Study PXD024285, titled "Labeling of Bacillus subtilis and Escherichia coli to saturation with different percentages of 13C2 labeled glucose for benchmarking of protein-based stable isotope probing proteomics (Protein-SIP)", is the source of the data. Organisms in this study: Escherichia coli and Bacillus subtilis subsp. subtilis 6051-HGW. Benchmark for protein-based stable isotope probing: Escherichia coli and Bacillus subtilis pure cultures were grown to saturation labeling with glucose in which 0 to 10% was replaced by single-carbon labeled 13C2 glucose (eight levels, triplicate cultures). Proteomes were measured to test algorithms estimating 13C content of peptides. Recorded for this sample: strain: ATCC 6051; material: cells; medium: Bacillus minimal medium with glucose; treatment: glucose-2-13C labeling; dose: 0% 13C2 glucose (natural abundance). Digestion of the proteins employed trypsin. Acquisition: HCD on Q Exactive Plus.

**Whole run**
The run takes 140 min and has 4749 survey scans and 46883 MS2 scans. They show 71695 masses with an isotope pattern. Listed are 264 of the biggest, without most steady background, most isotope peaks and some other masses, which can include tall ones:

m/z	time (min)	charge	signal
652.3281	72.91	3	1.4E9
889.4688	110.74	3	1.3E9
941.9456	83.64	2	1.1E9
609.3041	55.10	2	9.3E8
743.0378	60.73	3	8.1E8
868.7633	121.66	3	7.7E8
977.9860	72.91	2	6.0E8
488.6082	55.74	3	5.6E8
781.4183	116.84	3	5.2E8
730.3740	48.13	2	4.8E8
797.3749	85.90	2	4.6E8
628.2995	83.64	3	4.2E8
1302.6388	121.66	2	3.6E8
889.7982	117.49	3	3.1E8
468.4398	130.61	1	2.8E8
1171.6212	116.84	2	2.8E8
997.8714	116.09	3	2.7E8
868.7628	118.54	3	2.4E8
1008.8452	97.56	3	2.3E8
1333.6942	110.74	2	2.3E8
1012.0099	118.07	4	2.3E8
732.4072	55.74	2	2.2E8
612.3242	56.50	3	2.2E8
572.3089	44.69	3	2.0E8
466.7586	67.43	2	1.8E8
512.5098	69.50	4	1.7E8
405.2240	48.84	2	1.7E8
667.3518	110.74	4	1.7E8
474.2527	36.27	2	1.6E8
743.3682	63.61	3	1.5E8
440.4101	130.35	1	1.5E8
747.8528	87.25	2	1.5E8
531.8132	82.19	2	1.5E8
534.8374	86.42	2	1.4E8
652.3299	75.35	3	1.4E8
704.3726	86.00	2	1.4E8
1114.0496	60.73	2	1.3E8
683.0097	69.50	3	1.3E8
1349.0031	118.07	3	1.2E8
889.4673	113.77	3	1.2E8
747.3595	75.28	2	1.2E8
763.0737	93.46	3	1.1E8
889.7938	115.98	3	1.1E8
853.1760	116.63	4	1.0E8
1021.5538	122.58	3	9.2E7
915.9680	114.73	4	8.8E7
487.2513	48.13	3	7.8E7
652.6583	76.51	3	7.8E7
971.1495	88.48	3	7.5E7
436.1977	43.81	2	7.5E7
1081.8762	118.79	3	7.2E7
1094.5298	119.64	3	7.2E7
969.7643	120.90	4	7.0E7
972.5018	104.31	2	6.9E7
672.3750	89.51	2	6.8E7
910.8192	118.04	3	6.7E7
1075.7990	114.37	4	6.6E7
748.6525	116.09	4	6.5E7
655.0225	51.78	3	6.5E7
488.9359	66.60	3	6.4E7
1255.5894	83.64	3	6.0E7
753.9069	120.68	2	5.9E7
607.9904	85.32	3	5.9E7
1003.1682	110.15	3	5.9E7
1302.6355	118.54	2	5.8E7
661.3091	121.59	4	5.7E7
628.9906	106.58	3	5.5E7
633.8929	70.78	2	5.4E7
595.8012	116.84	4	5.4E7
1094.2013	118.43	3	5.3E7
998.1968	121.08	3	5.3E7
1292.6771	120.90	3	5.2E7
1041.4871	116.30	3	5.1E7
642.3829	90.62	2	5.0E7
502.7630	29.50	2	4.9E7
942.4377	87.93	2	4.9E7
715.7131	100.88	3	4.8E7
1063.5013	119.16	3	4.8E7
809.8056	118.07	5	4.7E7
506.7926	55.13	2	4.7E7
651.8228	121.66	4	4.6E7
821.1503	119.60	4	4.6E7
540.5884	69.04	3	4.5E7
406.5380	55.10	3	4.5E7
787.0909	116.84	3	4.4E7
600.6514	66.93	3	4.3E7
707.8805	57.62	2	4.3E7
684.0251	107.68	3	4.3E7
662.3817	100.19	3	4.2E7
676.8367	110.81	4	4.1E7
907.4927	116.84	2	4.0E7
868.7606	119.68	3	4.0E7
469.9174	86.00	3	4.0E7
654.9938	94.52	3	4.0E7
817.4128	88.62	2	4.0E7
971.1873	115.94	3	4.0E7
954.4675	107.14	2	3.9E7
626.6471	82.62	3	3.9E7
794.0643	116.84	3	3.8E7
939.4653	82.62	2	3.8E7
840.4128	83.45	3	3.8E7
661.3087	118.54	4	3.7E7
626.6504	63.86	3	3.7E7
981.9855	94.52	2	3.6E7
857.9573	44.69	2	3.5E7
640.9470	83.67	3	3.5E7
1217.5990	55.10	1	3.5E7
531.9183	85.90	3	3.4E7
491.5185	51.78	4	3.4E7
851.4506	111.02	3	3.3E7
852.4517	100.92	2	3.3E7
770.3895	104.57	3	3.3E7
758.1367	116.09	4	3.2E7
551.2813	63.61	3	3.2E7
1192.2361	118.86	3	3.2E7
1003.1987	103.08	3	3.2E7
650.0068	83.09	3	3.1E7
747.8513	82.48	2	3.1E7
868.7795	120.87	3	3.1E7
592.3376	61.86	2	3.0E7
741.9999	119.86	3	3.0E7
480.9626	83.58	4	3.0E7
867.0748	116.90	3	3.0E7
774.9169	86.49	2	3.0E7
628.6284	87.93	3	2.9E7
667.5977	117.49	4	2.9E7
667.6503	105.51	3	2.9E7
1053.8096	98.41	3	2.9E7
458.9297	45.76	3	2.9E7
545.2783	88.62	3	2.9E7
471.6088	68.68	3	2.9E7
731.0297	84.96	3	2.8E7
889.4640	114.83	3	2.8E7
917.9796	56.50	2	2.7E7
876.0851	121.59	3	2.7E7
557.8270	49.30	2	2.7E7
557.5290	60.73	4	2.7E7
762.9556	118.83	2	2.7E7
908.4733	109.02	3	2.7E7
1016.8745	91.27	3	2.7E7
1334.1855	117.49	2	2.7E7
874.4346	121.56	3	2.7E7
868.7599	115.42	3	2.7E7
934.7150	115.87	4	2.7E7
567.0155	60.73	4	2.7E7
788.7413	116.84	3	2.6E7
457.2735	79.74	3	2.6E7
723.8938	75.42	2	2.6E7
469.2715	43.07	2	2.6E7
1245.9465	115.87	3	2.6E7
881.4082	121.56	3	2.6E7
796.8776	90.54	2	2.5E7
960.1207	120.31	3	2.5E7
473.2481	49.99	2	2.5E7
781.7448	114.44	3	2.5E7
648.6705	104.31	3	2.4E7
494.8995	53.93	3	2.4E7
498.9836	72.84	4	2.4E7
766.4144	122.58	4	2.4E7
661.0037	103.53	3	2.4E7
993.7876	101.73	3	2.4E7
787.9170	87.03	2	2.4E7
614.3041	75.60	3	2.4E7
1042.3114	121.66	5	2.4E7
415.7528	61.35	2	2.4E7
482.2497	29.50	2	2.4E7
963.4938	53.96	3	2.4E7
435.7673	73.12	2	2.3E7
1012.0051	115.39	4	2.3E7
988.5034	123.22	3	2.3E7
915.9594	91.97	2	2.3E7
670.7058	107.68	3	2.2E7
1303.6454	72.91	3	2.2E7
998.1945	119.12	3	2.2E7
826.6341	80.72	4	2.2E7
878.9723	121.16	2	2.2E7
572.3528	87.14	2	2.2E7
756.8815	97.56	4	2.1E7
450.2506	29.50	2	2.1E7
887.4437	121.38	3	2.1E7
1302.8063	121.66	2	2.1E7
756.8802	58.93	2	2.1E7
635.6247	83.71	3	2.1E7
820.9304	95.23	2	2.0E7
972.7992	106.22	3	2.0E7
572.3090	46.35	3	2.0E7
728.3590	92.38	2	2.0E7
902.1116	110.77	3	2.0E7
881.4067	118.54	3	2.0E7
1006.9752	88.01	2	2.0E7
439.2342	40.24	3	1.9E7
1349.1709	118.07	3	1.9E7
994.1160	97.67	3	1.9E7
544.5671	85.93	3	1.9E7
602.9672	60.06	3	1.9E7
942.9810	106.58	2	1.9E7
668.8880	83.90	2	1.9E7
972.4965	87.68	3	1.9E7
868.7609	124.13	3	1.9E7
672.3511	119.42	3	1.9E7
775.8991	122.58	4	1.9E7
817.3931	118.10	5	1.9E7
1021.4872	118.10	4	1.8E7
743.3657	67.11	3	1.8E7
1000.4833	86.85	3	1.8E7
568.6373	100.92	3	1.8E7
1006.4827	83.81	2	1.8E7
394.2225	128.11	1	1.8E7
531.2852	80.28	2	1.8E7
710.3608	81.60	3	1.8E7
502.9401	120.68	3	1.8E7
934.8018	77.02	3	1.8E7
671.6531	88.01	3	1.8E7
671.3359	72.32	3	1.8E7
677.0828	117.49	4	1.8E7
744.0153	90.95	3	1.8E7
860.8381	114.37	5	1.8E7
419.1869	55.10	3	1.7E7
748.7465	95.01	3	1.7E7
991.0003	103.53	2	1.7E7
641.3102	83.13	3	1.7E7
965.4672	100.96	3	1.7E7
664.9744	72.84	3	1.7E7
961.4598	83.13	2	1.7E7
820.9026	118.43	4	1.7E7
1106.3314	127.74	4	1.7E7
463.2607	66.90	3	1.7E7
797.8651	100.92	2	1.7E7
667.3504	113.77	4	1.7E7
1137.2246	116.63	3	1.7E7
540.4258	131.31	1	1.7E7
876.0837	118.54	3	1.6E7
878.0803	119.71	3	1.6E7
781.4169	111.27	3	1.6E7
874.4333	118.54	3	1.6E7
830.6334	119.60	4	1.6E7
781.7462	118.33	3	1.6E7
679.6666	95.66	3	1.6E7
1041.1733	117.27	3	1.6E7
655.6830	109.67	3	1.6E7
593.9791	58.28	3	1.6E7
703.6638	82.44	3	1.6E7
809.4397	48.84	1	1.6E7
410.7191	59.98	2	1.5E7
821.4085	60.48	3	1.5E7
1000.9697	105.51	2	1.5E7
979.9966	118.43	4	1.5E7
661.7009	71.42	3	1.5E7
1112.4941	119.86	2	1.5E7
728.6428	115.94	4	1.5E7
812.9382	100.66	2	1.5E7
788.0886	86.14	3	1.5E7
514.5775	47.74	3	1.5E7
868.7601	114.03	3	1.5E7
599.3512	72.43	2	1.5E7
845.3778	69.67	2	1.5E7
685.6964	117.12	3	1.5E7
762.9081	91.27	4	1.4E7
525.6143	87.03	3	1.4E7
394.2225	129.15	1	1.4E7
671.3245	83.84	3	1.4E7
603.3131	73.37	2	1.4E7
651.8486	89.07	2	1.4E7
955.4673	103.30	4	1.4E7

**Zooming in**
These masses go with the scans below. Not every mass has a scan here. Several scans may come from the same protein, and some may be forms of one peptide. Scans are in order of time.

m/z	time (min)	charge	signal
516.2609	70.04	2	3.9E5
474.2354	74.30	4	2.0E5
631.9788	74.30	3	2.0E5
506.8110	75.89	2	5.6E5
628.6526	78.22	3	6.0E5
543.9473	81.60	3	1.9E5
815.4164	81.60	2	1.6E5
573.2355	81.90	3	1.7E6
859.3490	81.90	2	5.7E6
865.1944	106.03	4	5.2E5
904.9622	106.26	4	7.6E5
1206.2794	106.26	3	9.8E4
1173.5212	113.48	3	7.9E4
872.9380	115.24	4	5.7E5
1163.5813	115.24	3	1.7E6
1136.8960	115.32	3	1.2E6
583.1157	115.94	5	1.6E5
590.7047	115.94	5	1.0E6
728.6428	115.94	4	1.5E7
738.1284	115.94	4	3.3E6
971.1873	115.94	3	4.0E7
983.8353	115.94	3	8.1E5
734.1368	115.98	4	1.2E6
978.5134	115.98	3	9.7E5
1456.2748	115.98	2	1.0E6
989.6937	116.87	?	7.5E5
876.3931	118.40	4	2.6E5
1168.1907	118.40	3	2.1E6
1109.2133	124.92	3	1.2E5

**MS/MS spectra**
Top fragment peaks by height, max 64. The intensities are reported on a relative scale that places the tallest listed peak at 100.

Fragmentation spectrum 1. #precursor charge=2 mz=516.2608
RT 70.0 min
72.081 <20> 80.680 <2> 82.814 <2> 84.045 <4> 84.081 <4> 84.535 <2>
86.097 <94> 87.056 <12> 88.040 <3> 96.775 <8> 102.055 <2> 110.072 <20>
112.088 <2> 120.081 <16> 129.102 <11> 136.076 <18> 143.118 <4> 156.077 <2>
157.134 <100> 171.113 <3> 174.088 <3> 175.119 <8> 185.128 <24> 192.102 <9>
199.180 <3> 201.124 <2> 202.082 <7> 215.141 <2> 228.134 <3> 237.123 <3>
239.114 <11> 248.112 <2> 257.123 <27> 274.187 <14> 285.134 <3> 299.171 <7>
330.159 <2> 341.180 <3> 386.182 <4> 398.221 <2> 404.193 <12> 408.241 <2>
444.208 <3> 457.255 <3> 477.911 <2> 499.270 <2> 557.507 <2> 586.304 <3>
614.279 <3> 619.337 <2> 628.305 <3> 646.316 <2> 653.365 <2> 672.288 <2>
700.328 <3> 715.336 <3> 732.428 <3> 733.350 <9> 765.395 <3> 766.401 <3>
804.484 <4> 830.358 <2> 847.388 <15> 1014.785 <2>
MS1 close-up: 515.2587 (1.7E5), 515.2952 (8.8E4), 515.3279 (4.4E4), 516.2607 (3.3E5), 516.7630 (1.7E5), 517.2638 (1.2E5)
Explained peaks:
mz,ion
257.123,y2 +HT
404.193,y3 +F
646.316,y5 +EL
733.350,y6 +S
847.388,y7 +N
185.128,b2 +AL
299.171,b3 +N
102.055,y1-H2O
239.114,y2-H2O
386.182,y3-H2O
499.270,y4-H2O
628.305,y5-H2O
715.336,y6-H2O
830.358,y7-NH3
157.134,a2
174.088,internal NS-CO
202.082,internal NS
228.134,internal LN
285.134,internal FH
444.208,internal LNSE
84.045,Imm-E-H2O
86.097,Imm-L/I
87.056,Imm-N
110.072,Imm-H
120.081,Imm-F
Best candidate: ALNSELFHT, 99%
Source protein: Uncharacterized protein YmaE (ymaE, O31787)

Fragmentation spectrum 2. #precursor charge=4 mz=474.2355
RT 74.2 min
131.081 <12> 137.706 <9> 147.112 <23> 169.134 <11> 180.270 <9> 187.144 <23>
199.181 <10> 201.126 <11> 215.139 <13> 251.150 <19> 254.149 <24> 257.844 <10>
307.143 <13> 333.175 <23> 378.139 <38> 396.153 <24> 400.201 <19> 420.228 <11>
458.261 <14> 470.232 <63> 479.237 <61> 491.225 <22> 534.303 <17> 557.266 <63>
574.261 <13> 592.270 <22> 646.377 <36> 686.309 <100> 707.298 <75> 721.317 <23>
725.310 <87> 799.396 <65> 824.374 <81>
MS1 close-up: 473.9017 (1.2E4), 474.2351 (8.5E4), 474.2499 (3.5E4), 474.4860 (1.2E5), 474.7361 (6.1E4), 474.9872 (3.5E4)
Explained peaks:
mz,ion
147.112,y1 +K
333.175,y3 +GE
470.232,y4 +H
557.266,y5 +S
686.309,y6 +E
799.396,y7 +L
400.201,y7^2
479.237,y9^2 +GT
396.153,b3 +EEH
725.310,b6 +LTD
824.374,b7 +V
378.139,b3-H2O
491.225,b4-H2O
592.270,b5-H2O
707.298,b6-H2O
187.144,internal LT-CO
215.139,internal LT
251.150,internal HL
Best candidate: EEHLTDVIGTLESHGEK, 99%
Source protein: Phosphoribosylformylglycinamidine cyclo-ligase (purM, P12043)

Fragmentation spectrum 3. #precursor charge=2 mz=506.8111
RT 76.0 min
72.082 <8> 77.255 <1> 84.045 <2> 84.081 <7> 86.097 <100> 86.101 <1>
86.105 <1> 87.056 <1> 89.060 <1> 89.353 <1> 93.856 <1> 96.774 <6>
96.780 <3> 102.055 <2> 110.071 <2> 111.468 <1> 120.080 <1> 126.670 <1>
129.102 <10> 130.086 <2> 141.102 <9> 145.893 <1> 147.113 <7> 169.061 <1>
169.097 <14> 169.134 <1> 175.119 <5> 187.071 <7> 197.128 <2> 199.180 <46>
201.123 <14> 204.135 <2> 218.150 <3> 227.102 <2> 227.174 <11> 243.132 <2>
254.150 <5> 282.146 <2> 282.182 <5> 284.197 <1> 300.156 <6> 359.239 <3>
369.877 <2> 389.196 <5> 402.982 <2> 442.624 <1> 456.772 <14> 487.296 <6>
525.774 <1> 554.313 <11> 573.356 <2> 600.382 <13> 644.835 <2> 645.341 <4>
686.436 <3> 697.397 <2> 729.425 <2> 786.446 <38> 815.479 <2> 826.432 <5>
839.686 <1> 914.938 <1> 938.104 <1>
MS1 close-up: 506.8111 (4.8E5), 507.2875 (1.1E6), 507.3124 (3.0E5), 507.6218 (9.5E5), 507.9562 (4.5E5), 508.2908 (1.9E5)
Explained peaks:
mz,ion
175.119,y1 +R
359.239,y3 +AL
487.296,y4 +Q
600.382,y5 +L
729.425,y6 +E
786.446,y7 +G
227.174,b2 +LL
284.197,b3 +G
199.180,a2
169.061,internal GE-H2O
187.071,internal GE
243.132,internal EL
282.146,internal LGE-H2O
300.156,internal LGE
84.045,Imm-E-H2O
86.097,Imm-L/I
102.055,Imm-E
Best candidate: LLGELQALR, 99%
Source protein: Uncharacterized aminotransferase YhxA (yhxA, P33189)

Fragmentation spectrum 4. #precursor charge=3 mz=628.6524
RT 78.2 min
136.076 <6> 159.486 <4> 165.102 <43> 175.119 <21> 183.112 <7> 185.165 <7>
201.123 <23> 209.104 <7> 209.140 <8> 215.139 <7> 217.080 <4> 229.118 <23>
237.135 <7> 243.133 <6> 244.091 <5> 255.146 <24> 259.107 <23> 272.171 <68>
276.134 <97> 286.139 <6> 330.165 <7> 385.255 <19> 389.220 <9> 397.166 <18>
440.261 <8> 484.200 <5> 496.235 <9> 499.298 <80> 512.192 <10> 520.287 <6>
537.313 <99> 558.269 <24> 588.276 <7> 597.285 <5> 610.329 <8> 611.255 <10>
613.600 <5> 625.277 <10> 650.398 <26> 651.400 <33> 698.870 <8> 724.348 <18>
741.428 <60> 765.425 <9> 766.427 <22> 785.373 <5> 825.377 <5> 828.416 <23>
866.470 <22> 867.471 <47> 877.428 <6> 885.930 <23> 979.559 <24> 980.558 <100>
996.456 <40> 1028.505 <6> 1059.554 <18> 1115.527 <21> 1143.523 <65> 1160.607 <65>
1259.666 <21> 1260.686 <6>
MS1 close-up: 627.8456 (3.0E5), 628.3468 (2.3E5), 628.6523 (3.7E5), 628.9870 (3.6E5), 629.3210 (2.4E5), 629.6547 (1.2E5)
Explained peaks:
mz,ion
175.119,y1 +R
272.171,y2 +P
385.255,y3 +I
499.298,y4 +N
741.428,y6 +IE
1059.554,y10
1160.607,y11 +T
1259.666,y12 +V
698.870,y13^2 +H
828.416,y16^2 +GMA
885.930,y17^2 +D
229.118,b2 +ID
286.139,b3 +G
625.277,b6 +MAH
724.348,b7 +V
996.456,b11
1143.523,b12 +F
255.146,y2-NH3
610.329,y5-H2O
877.428,y17-NH3^2
201.123,a2
597.285,a6
1115.527,a12
209.104,internal AH
209.140,internal HV-CO
215.139,internal IE-CO
237.135,internal HV
243.133,internal IE
244.091,internal EN
397.166,internal GMAH
Best candidate: IDGMAHVTGGGFIENIPR, 99%
Source protein: Phosphoribosylformylglycinamidine cyclo-ligase (purM, P12043)
Further peaks fit a co-eluting peptide: FQLTDIPPAPR (2+, m/z 627.85): b2 276.134, b3 389.220, y4 440.261, y5 537.313, y6 650.398, y7 765.425, y8 866.470, y9 979.559

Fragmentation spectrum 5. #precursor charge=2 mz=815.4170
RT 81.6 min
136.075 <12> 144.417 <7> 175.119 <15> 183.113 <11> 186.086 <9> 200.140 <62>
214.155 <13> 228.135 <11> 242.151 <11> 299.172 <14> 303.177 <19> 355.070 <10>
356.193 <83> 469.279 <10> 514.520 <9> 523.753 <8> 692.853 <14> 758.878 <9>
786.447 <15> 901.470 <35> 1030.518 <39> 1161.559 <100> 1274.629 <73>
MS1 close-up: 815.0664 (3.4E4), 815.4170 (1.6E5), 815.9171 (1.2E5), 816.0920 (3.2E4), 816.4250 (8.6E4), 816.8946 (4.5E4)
Explained peaks:
mz,ion
175.119,y1 +R
303.177,y2 +Q
786.447,y6
901.470,y7 +D
1030.518,y8 +E
1161.559,y9 +M
228.135,b2 +NL
356.193,b3 +Q
469.279,b4 +I
692.853,y11-H2O^2
200.140,a2
214.155,internal LQ-CO
242.151,internal LQ
Best candidate: NLQIMEDEQLIQR, 99%
Source protein: Uncharacterized aminotransferase YhxA (yhxA, P33189)

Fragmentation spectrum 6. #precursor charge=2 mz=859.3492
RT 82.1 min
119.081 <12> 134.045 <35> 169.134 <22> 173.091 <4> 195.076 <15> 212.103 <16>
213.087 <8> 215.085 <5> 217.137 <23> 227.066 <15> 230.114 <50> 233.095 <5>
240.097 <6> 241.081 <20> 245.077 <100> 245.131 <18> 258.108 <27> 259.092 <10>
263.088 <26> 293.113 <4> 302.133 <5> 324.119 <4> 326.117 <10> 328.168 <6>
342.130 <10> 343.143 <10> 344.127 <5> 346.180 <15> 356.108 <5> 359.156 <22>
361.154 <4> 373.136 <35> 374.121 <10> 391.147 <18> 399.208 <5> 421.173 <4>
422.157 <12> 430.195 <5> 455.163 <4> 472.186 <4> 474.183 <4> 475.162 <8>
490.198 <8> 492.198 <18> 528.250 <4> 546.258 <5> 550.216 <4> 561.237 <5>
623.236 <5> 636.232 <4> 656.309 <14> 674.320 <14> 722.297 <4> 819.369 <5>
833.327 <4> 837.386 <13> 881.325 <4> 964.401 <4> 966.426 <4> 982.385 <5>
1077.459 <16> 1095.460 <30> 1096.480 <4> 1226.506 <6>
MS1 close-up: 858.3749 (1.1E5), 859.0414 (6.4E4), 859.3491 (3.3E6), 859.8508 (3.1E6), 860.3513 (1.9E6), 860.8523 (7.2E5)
Explained peaks:
mz,ion
134.045,y1 +D
263.088,y2 +E
391.147,y3 +Q
492.198,y4 +T
623.236,y5 +M
881.325,y7 +EE
245.131,b2 +LM
346.180,b3 +T
546.258,b5 +AE
674.320,b6 +Q
837.386,b7 +Y
966.426,b8 +E
1095.460,b9 +E
1226.506,b10 +M
245.077,y2-H2O
373.136,y3-H2O
374.121,y3-NH3
474.183,y4-H2O
475.162,y4-NH3
328.168,b3-H2O
399.208,b4-H2O
528.250,b5-H2O
656.309,b6-H2O
819.369,b7-H2O
1077.459,b9-H2O
217.137,a2
173.091,internal TA
212.103,internal TQ-H2O
215.085,internal MT-H2O
230.114,internal TQ
233.095,internal MT
240.097,internal EQ-H2O
241.081,internal EE-H2O
258.108,internal EQ
259.092,internal EE
293.113,internal YE
302.133,internal TAE
343.143,internal MTQ-H2O
359.156,internal TQE
361.154,internal MTQ
421.173,internal EQY
422.157,internal YEE
430.195,internal TAEQ
490.198,internal EMTQ
550.216,internal EQYE
Best candidate: LMTAEQYEEMTQED, 99%
Source protein: Glycine cleavage system H protein (gcvH, O32174)

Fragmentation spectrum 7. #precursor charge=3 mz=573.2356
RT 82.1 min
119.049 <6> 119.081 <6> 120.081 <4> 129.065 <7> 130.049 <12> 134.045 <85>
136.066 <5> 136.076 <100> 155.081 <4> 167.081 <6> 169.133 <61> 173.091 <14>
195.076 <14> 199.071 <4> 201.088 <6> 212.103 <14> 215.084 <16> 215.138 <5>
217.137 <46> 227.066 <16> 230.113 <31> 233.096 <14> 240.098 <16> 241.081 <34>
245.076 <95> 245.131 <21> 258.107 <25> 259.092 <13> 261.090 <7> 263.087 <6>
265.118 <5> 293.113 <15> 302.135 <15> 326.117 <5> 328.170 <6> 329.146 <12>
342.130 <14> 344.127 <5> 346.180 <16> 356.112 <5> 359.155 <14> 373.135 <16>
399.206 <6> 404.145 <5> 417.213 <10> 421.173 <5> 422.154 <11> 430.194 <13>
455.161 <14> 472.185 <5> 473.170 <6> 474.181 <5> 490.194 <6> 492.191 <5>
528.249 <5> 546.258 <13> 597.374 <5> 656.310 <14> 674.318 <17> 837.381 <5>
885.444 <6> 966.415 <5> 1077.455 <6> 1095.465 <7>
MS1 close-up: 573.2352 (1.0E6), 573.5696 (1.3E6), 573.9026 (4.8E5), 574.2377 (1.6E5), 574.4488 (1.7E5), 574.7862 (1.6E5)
The same neutral mass as scan 6, at another charge and at about the same time. Recurring here: that scan's b5, b6, b7, b8, b9, y1, y2 and y4.
Explained peaks:
mz,ion
134.045,y1 +D
263.087,y2 +E
492.191,y4 +TQ
245.131,b2 +LM
346.180,b3 +T
417.213,b4 +A
546.258,b5 +E
674.318,b6 +Q
837.381,b7 +Y
966.415,b8 +E
1095.465,b9 +E
245.076,y2-H2O
373.135,y3-H2O
474.181,y4-H2O
328.170,b3-H2O
399.206,b4-H2O
528.249,b5-H2O
656.310,b6-H2O
1077.455,b9-H2O
217.137,a2
155.081,internal TA-H2O
173.091,internal TA
201.088,internal AE
212.103,internal TQ-H2O
215.084,internal MT-H2O
230.113,internal TQ
233.096,internal MT
240.098,internal EQ-H2O
241.081,internal EE-H2O
258.107,internal EQ
259.092,internal EE
261.090,internal EM
265.118,internal YE-CO
293.113,internal YE
302.135,internal TAE
329.146,internal AEQ
359.155,internal TQE
404.145,internal YEE-H2O
421.173,internal EQY
422.154,internal YEE
430.194,internal TAEQ
490.194,internal EMTQ
136.076,Imm-Y
Best candidate: LMTAEQYEEMTQED, 99%
Source protein: Glycine cleavage system H protein (gcvH, O32174)

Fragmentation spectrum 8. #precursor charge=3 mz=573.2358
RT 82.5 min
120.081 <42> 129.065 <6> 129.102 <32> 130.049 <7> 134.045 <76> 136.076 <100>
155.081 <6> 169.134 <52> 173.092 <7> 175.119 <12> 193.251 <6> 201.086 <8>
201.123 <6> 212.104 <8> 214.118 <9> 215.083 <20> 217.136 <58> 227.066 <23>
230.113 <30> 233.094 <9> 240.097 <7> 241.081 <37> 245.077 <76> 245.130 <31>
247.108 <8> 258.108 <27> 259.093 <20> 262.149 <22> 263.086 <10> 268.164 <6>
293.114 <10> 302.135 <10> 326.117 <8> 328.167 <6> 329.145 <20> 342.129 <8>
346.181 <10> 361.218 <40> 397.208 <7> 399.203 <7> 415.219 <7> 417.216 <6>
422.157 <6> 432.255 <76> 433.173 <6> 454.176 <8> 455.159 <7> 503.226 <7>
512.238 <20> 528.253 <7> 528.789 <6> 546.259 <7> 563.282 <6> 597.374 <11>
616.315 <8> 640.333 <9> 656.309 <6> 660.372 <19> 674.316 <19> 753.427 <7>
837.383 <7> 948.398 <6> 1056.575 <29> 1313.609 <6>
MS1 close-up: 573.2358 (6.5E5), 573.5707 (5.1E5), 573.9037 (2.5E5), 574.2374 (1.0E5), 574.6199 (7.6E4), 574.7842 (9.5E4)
Same precursor as scan 7 and at about the same time. Shared peaks include that scan's b2, b3, b4, b5, b6, b7, y1 and y2.
Explained peaks:
mz,ion
134.045,y1 +D
263.086,y2 +E
245.130,b2 +LM
346.181,b3 +T
417.216,b4 +A
546.259,b5 +E
674.316,b6 +Q
837.383,b7 +Y
245.077,y2-H2O
328.167,b3-H2O
399.203,b4-H2O
528.253,b5-H2O
656.309,b6-H2O
948.398,b8-H2O
217.136,a2
302.135,internal TAE
329.145,internal AEQ
422.157,internal YEE
433.173,internal MTAE
136.076,Imm-Y
Best candidate: LMTAEQYEEMTQED, 99%
Source protein: Glycine cleavage system H protein (gcvH, O32174)

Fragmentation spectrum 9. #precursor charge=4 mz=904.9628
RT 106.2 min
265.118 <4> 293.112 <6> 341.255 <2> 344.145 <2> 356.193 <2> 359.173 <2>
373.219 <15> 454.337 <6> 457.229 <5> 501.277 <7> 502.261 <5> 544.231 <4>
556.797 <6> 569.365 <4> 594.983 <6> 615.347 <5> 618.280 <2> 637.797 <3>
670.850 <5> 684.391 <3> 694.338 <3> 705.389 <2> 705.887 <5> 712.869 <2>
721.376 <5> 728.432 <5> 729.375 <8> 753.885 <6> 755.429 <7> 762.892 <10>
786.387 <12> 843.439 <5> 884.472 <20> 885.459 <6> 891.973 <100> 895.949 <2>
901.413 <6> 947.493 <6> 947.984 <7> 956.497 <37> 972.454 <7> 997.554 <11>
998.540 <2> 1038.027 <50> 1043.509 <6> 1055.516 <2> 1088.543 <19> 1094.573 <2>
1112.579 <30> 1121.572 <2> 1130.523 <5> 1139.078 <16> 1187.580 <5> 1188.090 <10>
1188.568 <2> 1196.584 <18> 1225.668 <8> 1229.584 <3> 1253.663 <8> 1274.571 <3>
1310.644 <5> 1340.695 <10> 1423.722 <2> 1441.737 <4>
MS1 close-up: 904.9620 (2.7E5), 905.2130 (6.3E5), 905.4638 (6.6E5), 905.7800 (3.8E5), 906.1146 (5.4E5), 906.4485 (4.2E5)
Explained peaks:
mz,ion
373.219,y3 +PTR
502.261,y4 +E
615.347,y5 +L
728.432,y6 +L
1253.663,y11
705.389,y12^2 +R
843.439,y14^2 +FE
891.973,y15^2 +P
594.983,y15^3
956.497,y16^2 +E
1038.027,y17^2 +Y
1088.543,y18^2 +T
1139.078,y19^2 +T
1196.584,y20^2 +D
1310.644,y22^2 +DL
341.255,b3 +KVL
454.337,b4 +L
569.365,b5 +D
684.391,b6 +D
755.429,b7 +A
884.472,b8 +E
997.554,b9 +L
1112.579,b10 +D
556.797,b10^2
1225.668,b11 +L
1340.695,b12 +D
670.850,b12^2
1441.737,b13 +T
721.376,b13^2
356.193,y3-NH3
947.493,y16-H2O^2
947.984,y16-NH3^2
1187.580,y20-H2O^2
1094.573,b10-H2O
1423.722,b13-H2O
712.869,b13-NH3^2
762.892,b14-H2O^2
265.118,internal TY
293.112,internal YE
344.145,internal LDD
457.229,internal LLDD
1188.090,y20-H2O^2 iso1
Best candidate: KVLLDDAELDLDTTYEPFERPLGEELLEPTR, 99%
Source protein: Phosphoribosylformylglycinamidine cyclo-ligase (purM, P12043)

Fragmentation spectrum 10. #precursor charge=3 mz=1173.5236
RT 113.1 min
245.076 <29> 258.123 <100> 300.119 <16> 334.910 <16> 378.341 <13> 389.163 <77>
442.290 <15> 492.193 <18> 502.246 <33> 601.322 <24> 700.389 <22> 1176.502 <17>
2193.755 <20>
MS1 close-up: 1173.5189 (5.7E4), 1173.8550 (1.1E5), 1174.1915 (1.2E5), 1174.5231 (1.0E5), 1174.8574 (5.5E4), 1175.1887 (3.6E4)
Explained peaks:
mz,ion
492.193,y4
258.123,b2 +AW
389.163,b3 +M
502.246,b4 +I
601.322,b5 +V
700.389,b6 +V
245.076,y2-H2O
300.119,internal PSD
Best candidate: AWMIVVEPSDASEIEKLM(+15.99)TAEQYEEMTQED, 30%; alternatively AWMIVVEPSDASEIEKLMTAEQYEEM(+15.99)TQED, 30%
Positional isomers that this scan does not fully resolve.
Source protein: Glycine cleavage system H protein (gcvH, O32174), if the peptide is right

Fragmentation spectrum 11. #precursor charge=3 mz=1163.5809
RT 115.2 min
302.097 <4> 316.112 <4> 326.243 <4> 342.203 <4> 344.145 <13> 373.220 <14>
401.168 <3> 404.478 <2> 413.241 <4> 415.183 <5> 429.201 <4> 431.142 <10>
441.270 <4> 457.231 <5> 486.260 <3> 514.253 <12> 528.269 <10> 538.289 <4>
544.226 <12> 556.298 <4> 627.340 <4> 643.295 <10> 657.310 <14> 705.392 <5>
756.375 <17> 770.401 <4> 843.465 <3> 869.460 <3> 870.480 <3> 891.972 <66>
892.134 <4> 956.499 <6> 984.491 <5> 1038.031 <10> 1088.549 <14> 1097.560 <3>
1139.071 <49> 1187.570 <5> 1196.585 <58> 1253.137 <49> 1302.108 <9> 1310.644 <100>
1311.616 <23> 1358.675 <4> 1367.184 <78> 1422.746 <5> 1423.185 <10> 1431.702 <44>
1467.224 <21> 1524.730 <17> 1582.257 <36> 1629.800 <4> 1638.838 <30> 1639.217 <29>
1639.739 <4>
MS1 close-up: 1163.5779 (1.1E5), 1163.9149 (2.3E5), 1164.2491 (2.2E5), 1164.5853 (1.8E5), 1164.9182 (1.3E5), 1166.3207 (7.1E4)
Compared with scan 9, the neutral mass is about 128.10 Da lighter. Shared peaks include scan 9's y12^2, y15^2, y16^2, y17^2, y18^2, y19^2, y20^2 and y22^2. Moved by the same mass: scan 9's b4 to 326.243 (b3 here), b5 to 441.270 (b4 here), b6 to 556.298 (b5 here), b7 to 627.340 (b6 here), b8 to 756.375 (b7 here).
Explained peaks:
mz,ion
373.220,y3 +PTR
705.392,y12^2
891.972,y15^2 +PFE
956.499,y16^2 +E
1038.031,y17^2 +Y
1088.549,y18^2 +T
1139.071,y19^2 +T
1196.585,y20^2 +D
1253.137,y21^2 +L
1310.644,y22^2 +D
1367.184,y23^2 +L
1431.702,y24^2 +E
1467.224,y25^2 +A
1524.730,y26^2 +D
1582.257,y27^2 +D
326.243,b3 +VLL
441.270,b4 +D
556.298,b5 +D
627.340,b6 +A
756.375,b7 +E
869.460,b8 +L
984.491,b9 +D
1187.570,y20-H2O^2
1358.675,y23-NH3^2
1423.185,y24-NH3^2
1629.800,y28-H2O^2
538.289,b5-H2O
302.097,internal DDA
316.112,internal DAE
342.203,internal LLD
344.145,internal LDD
415.183,internal LDDA
431.142,internal DDAE
457.231,internal LLDD
Best candidate: VLLDDAELDLDTTYEPFERPLGEELLEPTR, 99%
Source protein: Phosphoribosylformylglycinamidine cyclo-ligase (purM, P12043)

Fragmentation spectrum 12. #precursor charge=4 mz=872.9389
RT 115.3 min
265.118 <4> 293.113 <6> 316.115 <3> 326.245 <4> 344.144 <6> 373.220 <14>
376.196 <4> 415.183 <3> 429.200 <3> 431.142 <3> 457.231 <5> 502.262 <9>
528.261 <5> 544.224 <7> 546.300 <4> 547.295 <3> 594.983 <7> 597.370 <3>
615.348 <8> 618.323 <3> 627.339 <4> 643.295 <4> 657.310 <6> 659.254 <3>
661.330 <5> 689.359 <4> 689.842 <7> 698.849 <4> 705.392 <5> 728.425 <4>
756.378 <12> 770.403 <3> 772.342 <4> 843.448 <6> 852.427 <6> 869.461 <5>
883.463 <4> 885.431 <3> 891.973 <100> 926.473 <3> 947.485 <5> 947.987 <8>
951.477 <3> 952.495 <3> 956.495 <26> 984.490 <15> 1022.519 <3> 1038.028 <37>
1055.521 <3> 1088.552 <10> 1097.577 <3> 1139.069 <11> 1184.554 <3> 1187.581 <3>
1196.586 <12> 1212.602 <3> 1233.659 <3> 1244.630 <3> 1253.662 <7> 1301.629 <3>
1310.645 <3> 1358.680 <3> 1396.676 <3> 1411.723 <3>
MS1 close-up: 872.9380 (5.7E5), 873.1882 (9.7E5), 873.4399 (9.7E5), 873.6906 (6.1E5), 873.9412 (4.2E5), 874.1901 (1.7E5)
The same neutral mass as scan 11, at another charge and at about the same time. Recurring here: that scan's y12^2, y15^2, y16^2, y17^2, y18^2, y19^2, y20^2 and y22^2.
Explained peaks:
mz,ion
373.220,y3 +PTR
502.262,y4 +E
615.348,y5 +L
728.425,y6 +L
705.392,y12^2
843.448,y14^2 +FE
891.973,y15^2 +P
594.983,y15^3
956.495,y16^2 +E
1038.028,y17^2 +Y
1088.552,y18^2 +T
1139.069,y19^2 +T
1196.586,y20^2 +D
1310.645,y22^2 +DL
326.245,b3 +VLL
627.339,b6 +DDA
756.378,b7 +E
869.461,b8 +L
984.490,b9 +D
1097.577,b10 +L
1212.602,b11 +D
883.463,y15-NH3^2
947.485,y16-H2O^2
947.987,y16-NH3^2
1187.581,y20-H2O^2
1301.629,y22-H2O^2
1358.680,y23-NH3^2
1396.676,b13-H2O
265.118,internal TY
293.113,internal YE
316.115,internal DAE
344.144,internal LDD
415.183,internal LDDA
429.200,internal DAEL
431.142,internal DDAE
457.231,internal LLDD
Best candidate: VLLDDAELDLDTTYEPFERPLGEELLEPTR, 99%
Source protein: Phosphoribosylformylglycinamidine cyclo-ligase (purM, P12043)

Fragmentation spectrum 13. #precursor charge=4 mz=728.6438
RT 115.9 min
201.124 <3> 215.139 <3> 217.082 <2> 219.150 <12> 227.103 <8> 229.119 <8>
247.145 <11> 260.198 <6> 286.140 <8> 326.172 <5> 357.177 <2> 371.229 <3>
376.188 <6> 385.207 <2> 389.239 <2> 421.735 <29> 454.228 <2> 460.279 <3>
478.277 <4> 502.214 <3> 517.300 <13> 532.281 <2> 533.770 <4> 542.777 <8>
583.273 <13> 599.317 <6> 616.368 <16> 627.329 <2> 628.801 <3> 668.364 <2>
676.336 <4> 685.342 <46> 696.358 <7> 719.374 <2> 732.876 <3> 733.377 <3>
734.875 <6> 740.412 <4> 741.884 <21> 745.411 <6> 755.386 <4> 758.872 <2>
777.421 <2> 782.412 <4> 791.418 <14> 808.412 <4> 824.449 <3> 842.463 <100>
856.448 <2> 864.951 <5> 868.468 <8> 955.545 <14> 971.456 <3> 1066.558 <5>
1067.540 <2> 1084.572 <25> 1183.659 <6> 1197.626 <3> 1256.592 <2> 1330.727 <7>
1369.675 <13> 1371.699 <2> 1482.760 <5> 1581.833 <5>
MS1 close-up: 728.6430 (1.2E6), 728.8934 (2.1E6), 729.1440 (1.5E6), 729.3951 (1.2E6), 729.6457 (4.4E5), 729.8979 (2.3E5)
Explained peaks:
mz,ion
260.198,y2 +IK
389.239,y3 +E
460.279,y4 +A
517.300,y5 +G
616.368,y6 +V
745.411,y7 +E
842.463,y8 +P
421.735,y8^2
955.545,y9 +L
478.277,y9^2
1183.659,y11 +VE
1330.727,y12 +F
740.412,b7
868.468,b8 +Q
542.777,b10^2 +SE
1197.626,b11 +L
599.317,b11^2
1369.675,b13 +GD
685.342,b13^2
1482.760,b14 +I
741.884,b14^2
1581.833,b15 +V
791.418,b15^2
864.951,b16^2 +F
371.229,y3-H2O
824.449,y8-H2O
533.770,b10-H2O^2
676.336,b13-H2O^2
732.876,b14-H2O^2
733.377,b14-NH3^2
782.412,b15-H2O^2
201.124,internal DI-CO
215.139,internal IT
217.082,internal SE
219.150,internal VF-CO
227.103,internal PE
229.119,internal DI
247.145,internal VF
286.140,internal LGD
326.172,internal PEV
357.177,internal EVGA
376.188,internal FVE
385.207,internal GDIV
454.228,internal PEVGA
583.273,internal PEVGAE
Best candidate: IGITHFAQSELGDIVFVELPEVGAEIK, 99%
Source protein: Glycine cleavage system H protein (gcvH, O32174)

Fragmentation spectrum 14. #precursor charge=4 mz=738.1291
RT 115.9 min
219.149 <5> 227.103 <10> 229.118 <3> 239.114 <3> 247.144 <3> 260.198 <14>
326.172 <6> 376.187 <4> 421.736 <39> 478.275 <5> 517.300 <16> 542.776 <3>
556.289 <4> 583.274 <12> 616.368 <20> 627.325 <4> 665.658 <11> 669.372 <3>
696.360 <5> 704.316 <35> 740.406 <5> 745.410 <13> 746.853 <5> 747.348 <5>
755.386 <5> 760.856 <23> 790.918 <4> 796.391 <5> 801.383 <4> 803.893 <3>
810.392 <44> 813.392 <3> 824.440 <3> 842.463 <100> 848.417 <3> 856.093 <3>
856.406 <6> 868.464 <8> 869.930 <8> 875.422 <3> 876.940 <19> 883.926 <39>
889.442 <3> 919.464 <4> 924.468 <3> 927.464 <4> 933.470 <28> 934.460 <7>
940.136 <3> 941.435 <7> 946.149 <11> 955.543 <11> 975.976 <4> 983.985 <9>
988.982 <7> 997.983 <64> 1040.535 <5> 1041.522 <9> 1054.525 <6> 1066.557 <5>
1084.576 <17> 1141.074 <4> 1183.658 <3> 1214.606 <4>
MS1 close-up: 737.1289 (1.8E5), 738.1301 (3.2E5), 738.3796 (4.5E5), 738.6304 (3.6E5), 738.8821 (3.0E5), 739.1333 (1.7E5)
Relative to scan 13, the neutral mass is about 37.94 Da heavier. Recurring here: scan 13's y5, y6, y7, y8, y8^2, y9, y9^2 and y11. Shifted by that mass, divided by the ion's charge: that scan's b13^2 to 704.316, b14^2 to 760.856, b15^2 to 810.392, b16^2 to 883.926.
Explained peaks:
mz,ion
260.198,y2 +IK
517.300,y5 +GAE
616.368,y6 +V
745.410,y7 +E
842.463,y8 +P
421.736,y8^2
955.543,y9 +L
478.275,y9^2
1183.658,y11 +VE
876.940,y16^2
1041.522,y19^2 +SEL
1141.074,y21^2 +AQ
1214.606,y22^2 +F
889.442,y24^3 +TH
946.149,y26^3 +GI
669.372,b6
740.406,b7 +A
868.464,b8 +Q
542.776,b10^2 +SE
704.316,b13^2 +LGD(+37.95)
760.856,b14^2 +I
810.392,b15^2 +V
883.926,b16^2 +F
997.983,b18^2 +VE
1054.525,b19^2 +L
801.383,b15-H2O^2
875.422,b16-NH3^2
988.982,b18-H2O^2
219.149,internal VF-CO
227.103,internal PE
229.118,internal VE
239.114,internal TH
247.144,internal VF
326.172,internal PEV
376.187,internal FVE
583.274,internal PEVGAE
Best candidate: IGITHFAQSELGDIVFVELPEVGAEIK + a calcium ion in place of two protons (+37.947 Da) (site open), 90%
Source protein: Glycine cleavage system H protein (gcvH, O32174)

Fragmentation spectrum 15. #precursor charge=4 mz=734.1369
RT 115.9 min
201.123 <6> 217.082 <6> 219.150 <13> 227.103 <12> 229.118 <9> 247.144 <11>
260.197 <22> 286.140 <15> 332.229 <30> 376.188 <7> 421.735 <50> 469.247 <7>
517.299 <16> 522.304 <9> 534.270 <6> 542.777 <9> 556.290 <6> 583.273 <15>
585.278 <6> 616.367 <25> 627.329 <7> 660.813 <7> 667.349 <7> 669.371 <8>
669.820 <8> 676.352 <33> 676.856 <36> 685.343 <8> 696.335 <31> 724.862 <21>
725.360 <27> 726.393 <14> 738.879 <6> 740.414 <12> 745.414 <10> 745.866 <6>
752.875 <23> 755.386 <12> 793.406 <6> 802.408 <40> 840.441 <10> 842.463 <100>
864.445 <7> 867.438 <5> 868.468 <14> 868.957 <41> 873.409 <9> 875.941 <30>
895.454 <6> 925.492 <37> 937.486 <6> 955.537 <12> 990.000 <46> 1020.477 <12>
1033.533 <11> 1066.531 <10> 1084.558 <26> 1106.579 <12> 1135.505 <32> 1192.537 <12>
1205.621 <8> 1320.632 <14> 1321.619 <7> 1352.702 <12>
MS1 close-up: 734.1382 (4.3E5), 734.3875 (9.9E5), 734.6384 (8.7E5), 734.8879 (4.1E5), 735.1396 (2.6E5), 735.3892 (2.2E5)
Relative to scan 13, the neutral mass is about 21.97 Da heavier. Recurring here: scan 13's b13^2, y2, y5, y6, y7, y8, y8^2 and y9. Shifted by that mass: that scan's y11 to 1205.621, y12 to 1352.702.
Explained peaks:
mz,ion
260.197,y2 +IK
517.299,y5 +GAE
616.367,y6 +V
745.414,y7 +E
842.463,y8 +P
421.735,y8^2
955.537,y9 +L
1106.579,y10 +E(+21.98)
1205.621,y11 +V
1352.702,y12 +F
676.856,y12^2
726.393,y13^2 +V
840.441,y15^2 +DI
868.957,y16^2 +G
925.492,y17^2 +L
1033.533,y19^2 +SE
522.304,b5
669.371,b6 +F
740.414,b7 +A
868.468,b8 +Q
1084.558,b10 +SE
542.777,b10^2
685.343,b13^2 +LGD
990.000,b18^2
937.486,b9-H2O
469.247,b9-H2O^2
1066.531,b10-H2O
534.270,b10-NH3^2
201.123,internal DI-CO
217.082,internal SE
219.150,internal VF-CO
227.103,internal PE
229.118,internal DI
247.144,internal VF
286.140,internal LGD
583.273,internal PEVGAE
Best candidate: IGITHFAQSELGDIVFVELPEVGAEIK with a sodium ion in place of a proton (+21.982 Da) (unlocalised), 90%
Source protein: Glycine cleavage system H protein (gcvH, O32174)

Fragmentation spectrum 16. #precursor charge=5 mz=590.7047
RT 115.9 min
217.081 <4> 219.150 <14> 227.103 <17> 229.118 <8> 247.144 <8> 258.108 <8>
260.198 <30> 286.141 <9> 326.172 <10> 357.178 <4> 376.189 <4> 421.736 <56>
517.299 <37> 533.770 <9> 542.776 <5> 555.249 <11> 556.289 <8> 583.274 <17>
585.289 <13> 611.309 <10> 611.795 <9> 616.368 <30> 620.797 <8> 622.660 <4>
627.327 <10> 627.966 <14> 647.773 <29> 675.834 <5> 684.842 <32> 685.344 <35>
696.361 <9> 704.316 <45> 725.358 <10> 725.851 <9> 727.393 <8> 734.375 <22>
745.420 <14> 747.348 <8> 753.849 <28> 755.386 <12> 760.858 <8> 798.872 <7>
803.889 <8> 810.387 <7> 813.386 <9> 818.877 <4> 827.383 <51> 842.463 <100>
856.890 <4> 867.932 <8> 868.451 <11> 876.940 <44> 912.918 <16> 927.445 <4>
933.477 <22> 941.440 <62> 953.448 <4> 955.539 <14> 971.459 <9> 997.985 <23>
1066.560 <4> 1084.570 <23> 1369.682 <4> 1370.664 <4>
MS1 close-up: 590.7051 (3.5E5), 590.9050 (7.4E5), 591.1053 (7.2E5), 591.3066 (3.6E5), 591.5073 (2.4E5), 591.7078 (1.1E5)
Same neutral mass as scan 14, in a different charge state and at about the same time. A modification may sit on another residue here, which would move the fragments between the two sites. Shared peaks include scan 14's y2, y5, y6, y7, y8, y8^2, y9 and y16^2.
Explained peaks:
mz,ion
260.198,y2 +IK
517.299,y5 +GAE
616.368,y6 +V
745.420,y7 +E
842.463,y8 +P
421.736,y8^2
955.539,y9 +L
611.309,y11^2 +VE(+37.95)
684.842,y12^2 +F
734.375,y13^2 +V
876.940,y16^2 +GDI
933.477,y17^2 +L
542.776,b10^2
1369.682,b13 +LGD
685.344,b13^2
997.985,b18^2
727.393,y7-H2O
675.834,y12-H2O^2
867.932,y16-H2O^2
533.770,b10-H2O^2
217.081,internal SE
219.150,internal VF-CO
227.103,internal PE
229.118,internal DI
247.144,internal VF
258.108,internal GAE
286.141,internal LGD
326.172,internal PEV
357.178,internal EVGA
583.274,internal PEVGAE
Best candidate: IGITHFAQSELGDIVFVELPEVGAEIK with a calcium ion in place of two protons (+37.947 Da); the site is not settled, 90%
Source protein: Glycine cleavage system H protein (gcvH, O32174)

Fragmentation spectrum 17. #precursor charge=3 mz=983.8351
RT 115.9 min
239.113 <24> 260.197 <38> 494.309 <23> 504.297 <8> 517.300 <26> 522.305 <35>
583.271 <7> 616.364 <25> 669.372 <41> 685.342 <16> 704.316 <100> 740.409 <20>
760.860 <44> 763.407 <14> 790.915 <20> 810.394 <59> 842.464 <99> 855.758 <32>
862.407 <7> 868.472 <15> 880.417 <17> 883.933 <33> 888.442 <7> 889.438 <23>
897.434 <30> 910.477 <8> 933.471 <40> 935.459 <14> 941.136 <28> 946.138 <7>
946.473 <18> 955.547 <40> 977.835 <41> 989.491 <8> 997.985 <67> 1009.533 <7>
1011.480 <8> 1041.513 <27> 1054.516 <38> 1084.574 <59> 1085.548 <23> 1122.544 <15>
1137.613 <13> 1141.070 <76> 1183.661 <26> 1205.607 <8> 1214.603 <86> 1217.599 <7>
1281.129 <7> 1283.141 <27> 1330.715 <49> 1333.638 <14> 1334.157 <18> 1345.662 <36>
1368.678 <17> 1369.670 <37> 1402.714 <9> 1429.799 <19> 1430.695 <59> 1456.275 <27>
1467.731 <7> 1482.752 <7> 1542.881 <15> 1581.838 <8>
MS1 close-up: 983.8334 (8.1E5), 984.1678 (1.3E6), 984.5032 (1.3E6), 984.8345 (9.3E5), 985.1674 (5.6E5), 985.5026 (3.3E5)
Same neutral mass and time as scan 16, whose b13^2, b18^2, y2, y5, y6, y8, y9 and y17^2 are here too. So this is probably the same peptide, although on its own this scan gives no match.
Explained peaks: no assignments
Best candidate: none found

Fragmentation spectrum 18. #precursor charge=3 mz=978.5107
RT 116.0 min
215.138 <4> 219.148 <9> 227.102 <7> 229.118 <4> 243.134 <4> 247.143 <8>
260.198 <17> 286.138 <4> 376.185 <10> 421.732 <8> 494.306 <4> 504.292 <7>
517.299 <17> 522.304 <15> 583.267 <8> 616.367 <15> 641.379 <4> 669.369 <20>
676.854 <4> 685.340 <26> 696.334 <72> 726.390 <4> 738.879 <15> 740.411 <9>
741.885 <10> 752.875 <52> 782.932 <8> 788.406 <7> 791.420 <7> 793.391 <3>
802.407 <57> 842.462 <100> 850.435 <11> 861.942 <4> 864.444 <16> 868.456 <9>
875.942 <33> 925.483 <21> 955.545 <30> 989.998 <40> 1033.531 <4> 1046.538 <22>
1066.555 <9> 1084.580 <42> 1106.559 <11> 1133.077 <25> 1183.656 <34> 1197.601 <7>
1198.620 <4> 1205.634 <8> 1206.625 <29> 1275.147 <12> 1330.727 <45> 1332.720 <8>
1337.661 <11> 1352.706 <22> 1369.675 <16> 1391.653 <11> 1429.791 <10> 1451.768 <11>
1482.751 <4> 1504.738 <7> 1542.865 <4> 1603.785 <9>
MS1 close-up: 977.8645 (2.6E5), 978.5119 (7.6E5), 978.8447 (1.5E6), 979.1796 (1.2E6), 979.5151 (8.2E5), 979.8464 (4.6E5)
The same neutral mass as scan 15, at another charge and at about the same time. A modification may sit on another residue here, which would move the fragments between the two sites. The peaks in common include that scan's b18^2, y2, y5, y6, y8, y8^2, y9 and y19^2.
Explained peaks:
mz,ion
260.198,y2 +IK
517.299,y5 +GAE
616.367,y6 +V
842.462,y8 +PE
421.732,y8^2
955.545,y9 +L
1084.580,y10 +E
1183.656,y11 +V
1330.727,y12 +F
1429.791,y13 +V
1542.865,y14 +I
1033.531,y19^2
1133.077,y21^2 +AQ
1206.625,y22^2 +F
1275.147,y23^2 +H
522.304,b5
669.369,b6 +F
740.411,b7 +A
868.456,b8 +Q
1391.653,b13
696.334,b13^2
1504.738,b14 +I
752.875,b14^2
1603.785,b15 +V
802.407,b15^2
875.942,b16^2 +F
925.483,b17^2 +V
989.998,b18^2 +E
1046.538,b19^2 +L
1337.661,b25^2
1197.601,y22-H2O^2
504.292,b5-H2O
793.391,b15-H2O^2
494.306,a5
641.379,a6
215.138,internal IT
219.148,internal VF-CO
227.102,internal PE
229.118,internal VE
243.134,internal EL
247.143,internal VF
286.138,internal EVG
376.185,internal FVE
Best candidate: IGITHFAQSELGDIVFVELPEVGAEIK, carrying a sodium ion in place of a proton (+21.982 Da) at an undetermined site, 90%
Source protein: Glycine cleavage system H protein (gcvH, O32174)

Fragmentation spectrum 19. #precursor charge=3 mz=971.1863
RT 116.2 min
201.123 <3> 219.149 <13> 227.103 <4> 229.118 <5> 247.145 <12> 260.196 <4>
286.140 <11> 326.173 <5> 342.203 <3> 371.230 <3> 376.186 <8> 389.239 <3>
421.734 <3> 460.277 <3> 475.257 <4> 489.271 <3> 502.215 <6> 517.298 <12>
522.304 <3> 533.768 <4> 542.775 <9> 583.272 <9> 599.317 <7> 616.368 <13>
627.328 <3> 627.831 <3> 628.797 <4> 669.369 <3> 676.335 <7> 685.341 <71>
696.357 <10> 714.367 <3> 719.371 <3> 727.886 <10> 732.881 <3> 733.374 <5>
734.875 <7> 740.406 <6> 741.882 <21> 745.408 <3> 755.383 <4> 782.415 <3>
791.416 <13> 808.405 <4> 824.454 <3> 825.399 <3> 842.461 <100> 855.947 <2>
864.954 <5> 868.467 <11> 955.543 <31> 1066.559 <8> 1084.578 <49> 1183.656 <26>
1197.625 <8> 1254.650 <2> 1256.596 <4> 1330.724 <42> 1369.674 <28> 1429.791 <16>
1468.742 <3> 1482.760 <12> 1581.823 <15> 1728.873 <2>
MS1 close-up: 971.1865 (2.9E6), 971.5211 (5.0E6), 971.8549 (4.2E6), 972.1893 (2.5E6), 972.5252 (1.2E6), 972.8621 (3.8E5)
The same neutral mass as scan 13, at another charge and at about the same time. The peaks in common include scan 13's y5, y6, y7, y8, y8^2, y9, y11 and y12.
Explained peaks:
mz,ion
260.196,y2 +IK
389.239,y3 +E
460.277,y4 +A
517.298,y5 +G
616.368,y6 +V
745.408,y7 +E
842.461,y8 +P
421.734,y8^2
955.543,y9 +L
1084.578,y10 +E
1183.656,y11 +V
1330.724,y12 +F
1429.791,y13 +V
522.304,b5
669.369,b6 +F
740.406,b7 +A
868.467,b8 +Q
542.775,b10^2 +SE
1197.625,b11 +L
599.317,b11^2
1254.650,b12 +G
627.831,b12^2
1369.674,b13 +D
685.341,b13^2
1482.760,b14 +I
741.882,b14^2
1581.823,b15 +V
791.416,b15^2
864.954,b16^2 +F
371.230,y3-H2O
824.454,y8-H2O
533.768,b10-H2O^2
676.335,b13-H2O^2
732.881,b14-H2O^2
733.374,b14-NH3^2
782.415,b15-H2O^2
855.947,b16-H2O^2
201.123,internal DI-CO
219.149,internal VF-CO
227.103,internal PE
229.118,internal DI
247.145,internal VF
286.140,internal LGD
326.173,internal PEV
342.203,internal VEL
376.186,internal FVE
475.257,internal DIVF
489.271,internal FVEL
583.272,internal PEVGAE
Best candidate: IGITHFAQSELGDIVFVELPEVGAEIK, 99%
Source protein: Glycine cleavage system H protein (gcvH, O32174)

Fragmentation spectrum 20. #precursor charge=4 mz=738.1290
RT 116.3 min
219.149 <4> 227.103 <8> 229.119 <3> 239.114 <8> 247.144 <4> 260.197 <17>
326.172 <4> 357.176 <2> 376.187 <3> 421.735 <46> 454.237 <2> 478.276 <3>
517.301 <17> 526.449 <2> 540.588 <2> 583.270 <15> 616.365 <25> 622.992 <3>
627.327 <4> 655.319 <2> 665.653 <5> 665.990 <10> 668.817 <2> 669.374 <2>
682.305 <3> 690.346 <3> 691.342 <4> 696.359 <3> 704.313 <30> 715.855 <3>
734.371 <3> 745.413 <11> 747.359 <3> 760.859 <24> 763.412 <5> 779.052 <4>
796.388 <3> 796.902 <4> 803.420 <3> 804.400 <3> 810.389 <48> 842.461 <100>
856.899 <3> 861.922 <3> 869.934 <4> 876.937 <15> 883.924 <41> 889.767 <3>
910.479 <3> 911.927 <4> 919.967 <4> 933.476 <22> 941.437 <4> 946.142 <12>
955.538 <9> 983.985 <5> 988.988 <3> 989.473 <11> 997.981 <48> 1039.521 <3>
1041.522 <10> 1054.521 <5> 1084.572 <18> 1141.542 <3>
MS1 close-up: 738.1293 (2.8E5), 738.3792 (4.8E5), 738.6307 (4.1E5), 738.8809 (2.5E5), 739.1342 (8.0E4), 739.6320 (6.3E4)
Same neutral mass as scan 16, at another charge and at about the same time. A modification may sit on another residue here, which would move the fragments between the two sites. The peaks in common include scan 16's y2, y5, y6, y7, y8, y8^2, y9 and y16^2.
Explained peaks:
mz,ion
260.197,y2 +IK
517.301,y5 +GAE
616.365,y6 +V
745.413,y7 +E
842.461,y8 +P
421.735,y8^2
955.538,y9 +L
478.276,y9^2
876.937,y16^2
1041.522,y19^2 +SEL
946.142,y26^3
669.374,b6
704.313,b13^2
760.859,b14^2 +I
810.389,b15^2 +V
883.924,b16^2 +F
997.981,b18^2 +VE
1054.521,b19^2 +L
989.473,b18-NH3^2
219.149,internal VF-CO
227.103,internal PE
229.119,internal VE
239.114,internal TH
247.144,internal VF
326.172,internal PEV
357.176,internal EVGA
376.187,internal FVE
583.270,internal PEVGAE
Best candidate: IGITHFAQSELGDIVFVELPEVGAEIK with a calcium ion in place of two protons (+37.947 Da); the site is not settled, 90%
Source protein: Glycine cleavage system H protein (gcvH, O32174)

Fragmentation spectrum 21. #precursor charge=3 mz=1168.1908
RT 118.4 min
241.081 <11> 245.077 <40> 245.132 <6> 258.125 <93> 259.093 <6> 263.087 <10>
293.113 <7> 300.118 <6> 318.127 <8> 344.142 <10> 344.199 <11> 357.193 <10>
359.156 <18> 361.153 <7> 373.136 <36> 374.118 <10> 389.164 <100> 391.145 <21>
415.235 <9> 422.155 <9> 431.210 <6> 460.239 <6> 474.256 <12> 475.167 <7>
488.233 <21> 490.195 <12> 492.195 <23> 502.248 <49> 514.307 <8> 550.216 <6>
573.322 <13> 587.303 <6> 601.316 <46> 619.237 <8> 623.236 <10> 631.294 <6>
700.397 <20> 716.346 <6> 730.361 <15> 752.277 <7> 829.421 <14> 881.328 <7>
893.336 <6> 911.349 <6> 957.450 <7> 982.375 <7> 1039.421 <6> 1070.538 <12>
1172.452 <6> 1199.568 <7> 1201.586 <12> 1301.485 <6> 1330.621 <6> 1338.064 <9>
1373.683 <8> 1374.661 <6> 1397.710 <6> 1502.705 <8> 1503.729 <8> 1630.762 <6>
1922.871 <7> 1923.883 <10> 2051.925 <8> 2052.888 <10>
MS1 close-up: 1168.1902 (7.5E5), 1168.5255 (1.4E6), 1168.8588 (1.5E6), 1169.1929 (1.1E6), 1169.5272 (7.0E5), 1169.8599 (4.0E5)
Compared with scan 6, the neutral mass is about 1784.87 Da heavier. The peaks in common include scan 6's y2, y3, y4, y5 and y7.
Explained peaks:
mz,ion
263.087,y2 +ED
391.145,y3 +Q
492.195,y4 +T
623.236,y5 +M
752.277,y6 +E
881.328,y7 +E
1172.452,y9 +QY
1301.485,y10 +E
258.125,b2 +AW
389.164,b3 +M
502.248,b4 +I
601.316,b5 +V
700.397,b6 +V
829.421,b7 +E
1199.568,b11
245.077,y2-H2O
373.136,y3-H2O
374.118,y3-NH3
475.167,y4-NH3
474.256,a4
573.322,a5
241.081,internal EE-H2O
245.132,internal MI
259.093,internal EE
293.113,internal YE
300.118,internal PSD
318.127,internal WM
344.199,internal MIV
359.156,internal TQE
361.153,internal MTQ
422.155,internal YEE
431.210,internal WMI
490.195,internal EMTQ
550.216,internal EQYE
Best candidate: AWMIVVEPSDASEIEKLMTAEQYEEMTQED, 99%
Source protein: Glycine cleavage system H protein (gcvH, O32174)

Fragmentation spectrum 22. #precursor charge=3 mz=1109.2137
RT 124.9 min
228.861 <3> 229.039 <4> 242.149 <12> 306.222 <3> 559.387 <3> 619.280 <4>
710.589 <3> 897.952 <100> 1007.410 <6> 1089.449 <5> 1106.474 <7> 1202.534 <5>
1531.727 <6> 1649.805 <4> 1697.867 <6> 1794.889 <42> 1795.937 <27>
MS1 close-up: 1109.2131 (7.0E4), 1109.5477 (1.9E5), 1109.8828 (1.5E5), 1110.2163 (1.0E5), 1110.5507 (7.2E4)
Explained peaks:
mz,ion
1697.867,y14
1794.889,y15 +P
897.952,y15^2
1007.410,b10
1106.474,b11 +V
1531.727,b15
1089.449,b11-NH3
1202.534,b12-NH3
242.149,internal IQ
Best candidate: N(+0.98)GDTVAGYNNVIQLAPPFC(+57.02)LTEEDLSFIVK, 25%; alternatively NGDTVAGYNN(+0.98)VIQLAPPFC(+57.02)LTEEDLSFIVK, 10%; alternatively NGDTVAGYN(+0.98)NVIQLAPPFC(+57.02)LTEEDLSFIVK, 10%
Positional isomers that this scan does not fully resolve.
Source protein: Uncharacterized aminotransferase YhxA (yhxA, P33189), if the peptide is right

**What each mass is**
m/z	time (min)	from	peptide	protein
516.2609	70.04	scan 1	ALNSELFHT	ymaE
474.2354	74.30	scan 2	EEHLTDVIGTLESHGEK	purM
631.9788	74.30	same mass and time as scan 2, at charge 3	EEHLTDVIGTLESHGEK	purM
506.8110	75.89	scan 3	LLGELQALR	yhxA
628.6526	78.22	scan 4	IDGMAHVTGGGFIENIPR	purM
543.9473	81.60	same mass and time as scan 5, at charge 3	NLQIMEDEQLIQR	yhxA
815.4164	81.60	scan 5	NLQIMEDEQLIQR	yhxA
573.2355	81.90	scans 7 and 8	LMTAEQYEEMTQED	gcvH
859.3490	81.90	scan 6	LMTAEQYEEMTQED	gcvH
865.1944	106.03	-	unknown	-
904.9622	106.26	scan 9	KVLLDDAELDLDTTYEPFERPLGEELLEPTR	purM
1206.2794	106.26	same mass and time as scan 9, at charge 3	KVLLDDAELDLDTTYEPFERPLGEELLEPTR	purM
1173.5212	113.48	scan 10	AWMIVVEPSDASEIEKLM(+15.99)TAEQYEEMTQED (only a guess)	gcvH, if the peptide is right
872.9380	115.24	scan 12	VLLDDAELDLDTTYEPFERPLGEELLEPTR	purM
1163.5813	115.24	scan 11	VLLDDAELDLDTTYEPFERPLGEELLEPTR	purM
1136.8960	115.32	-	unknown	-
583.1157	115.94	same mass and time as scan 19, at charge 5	IGITHFAQSELGDIVFVELPEVGAEIK	gcvH
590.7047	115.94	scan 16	IGITHFAQSELGDIVFVELPEVGAEIK, carrying a calcium ion in place of two protons (+37.947 Da) at an undetermined site	gcvH
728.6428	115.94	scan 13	IGITHFAQSELGDIVFVELPEVGAEIK	gcvH
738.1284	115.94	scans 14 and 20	IGITHFAQSELGDIVFVELPEVGAEIK with a calcium ion in place of two protons (+37.947 Da) (unlocalised)	gcvH
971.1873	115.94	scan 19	IGITHFAQSELGDIVFVELPEVGAEIK	gcvH
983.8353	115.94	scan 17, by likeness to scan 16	IGITHFAQSELGDIVFVELPEVGAEIK and a calcium ion in place of two protons (+37.947 Da), position not fixed by the fragments	gcvH
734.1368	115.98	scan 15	IGITHFAQSELGDIVFVELPEVGAEIK with a sodium ion in place of a proton (+21.982 Da); the site is not settled	gcvH
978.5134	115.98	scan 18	IGITHFAQSELGDIVFVELPEVGAEIK and a sodium ion in place of a proton (+21.982 Da), position not fixed by the fragments	gcvH
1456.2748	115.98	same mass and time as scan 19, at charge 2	IGITHFAQSELGDIVFVELPEVGAEIK	gcvH
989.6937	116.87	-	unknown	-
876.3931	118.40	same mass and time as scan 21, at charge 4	AWMIVVEPSDASEIEKLMTAEQYEEMTQED	gcvH
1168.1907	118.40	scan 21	AWMIVVEPSDASEIEKLMTAEQYEEMTQED	gcvH
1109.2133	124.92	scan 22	N(+0.98)GDTVAGYNNVIQLAPPFC(+57.02)LTEEDLSFIVK (only a guess)	yhxA, if the peptide is right

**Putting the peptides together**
- Scans 2, 4, 9, 11 and 12: 4 peptides of Phosphoribosylformylglycinamidine cyclo-ligase (purM, P12043). These scans cover residues 196-226, 241-258 and 309-325 of its 346 residues.
- Scans 3 and 5: 2 peptides of Uncharacterized aminotransferase YhxA (yhxA, P33189). These scans cover residues 333-345 and 353-361 of its 450 residues. Scan 22 may belong here too.
- Scans 6, 7, 8, 13, 14, 15, 16, 18, 19, 20 and 21: 3 peptides of Glycine cleavage system H protein (gcvH, O32174). These scans cover residues 25-51 and 98-127 of its 127 residues. Scan 10 may belong here too.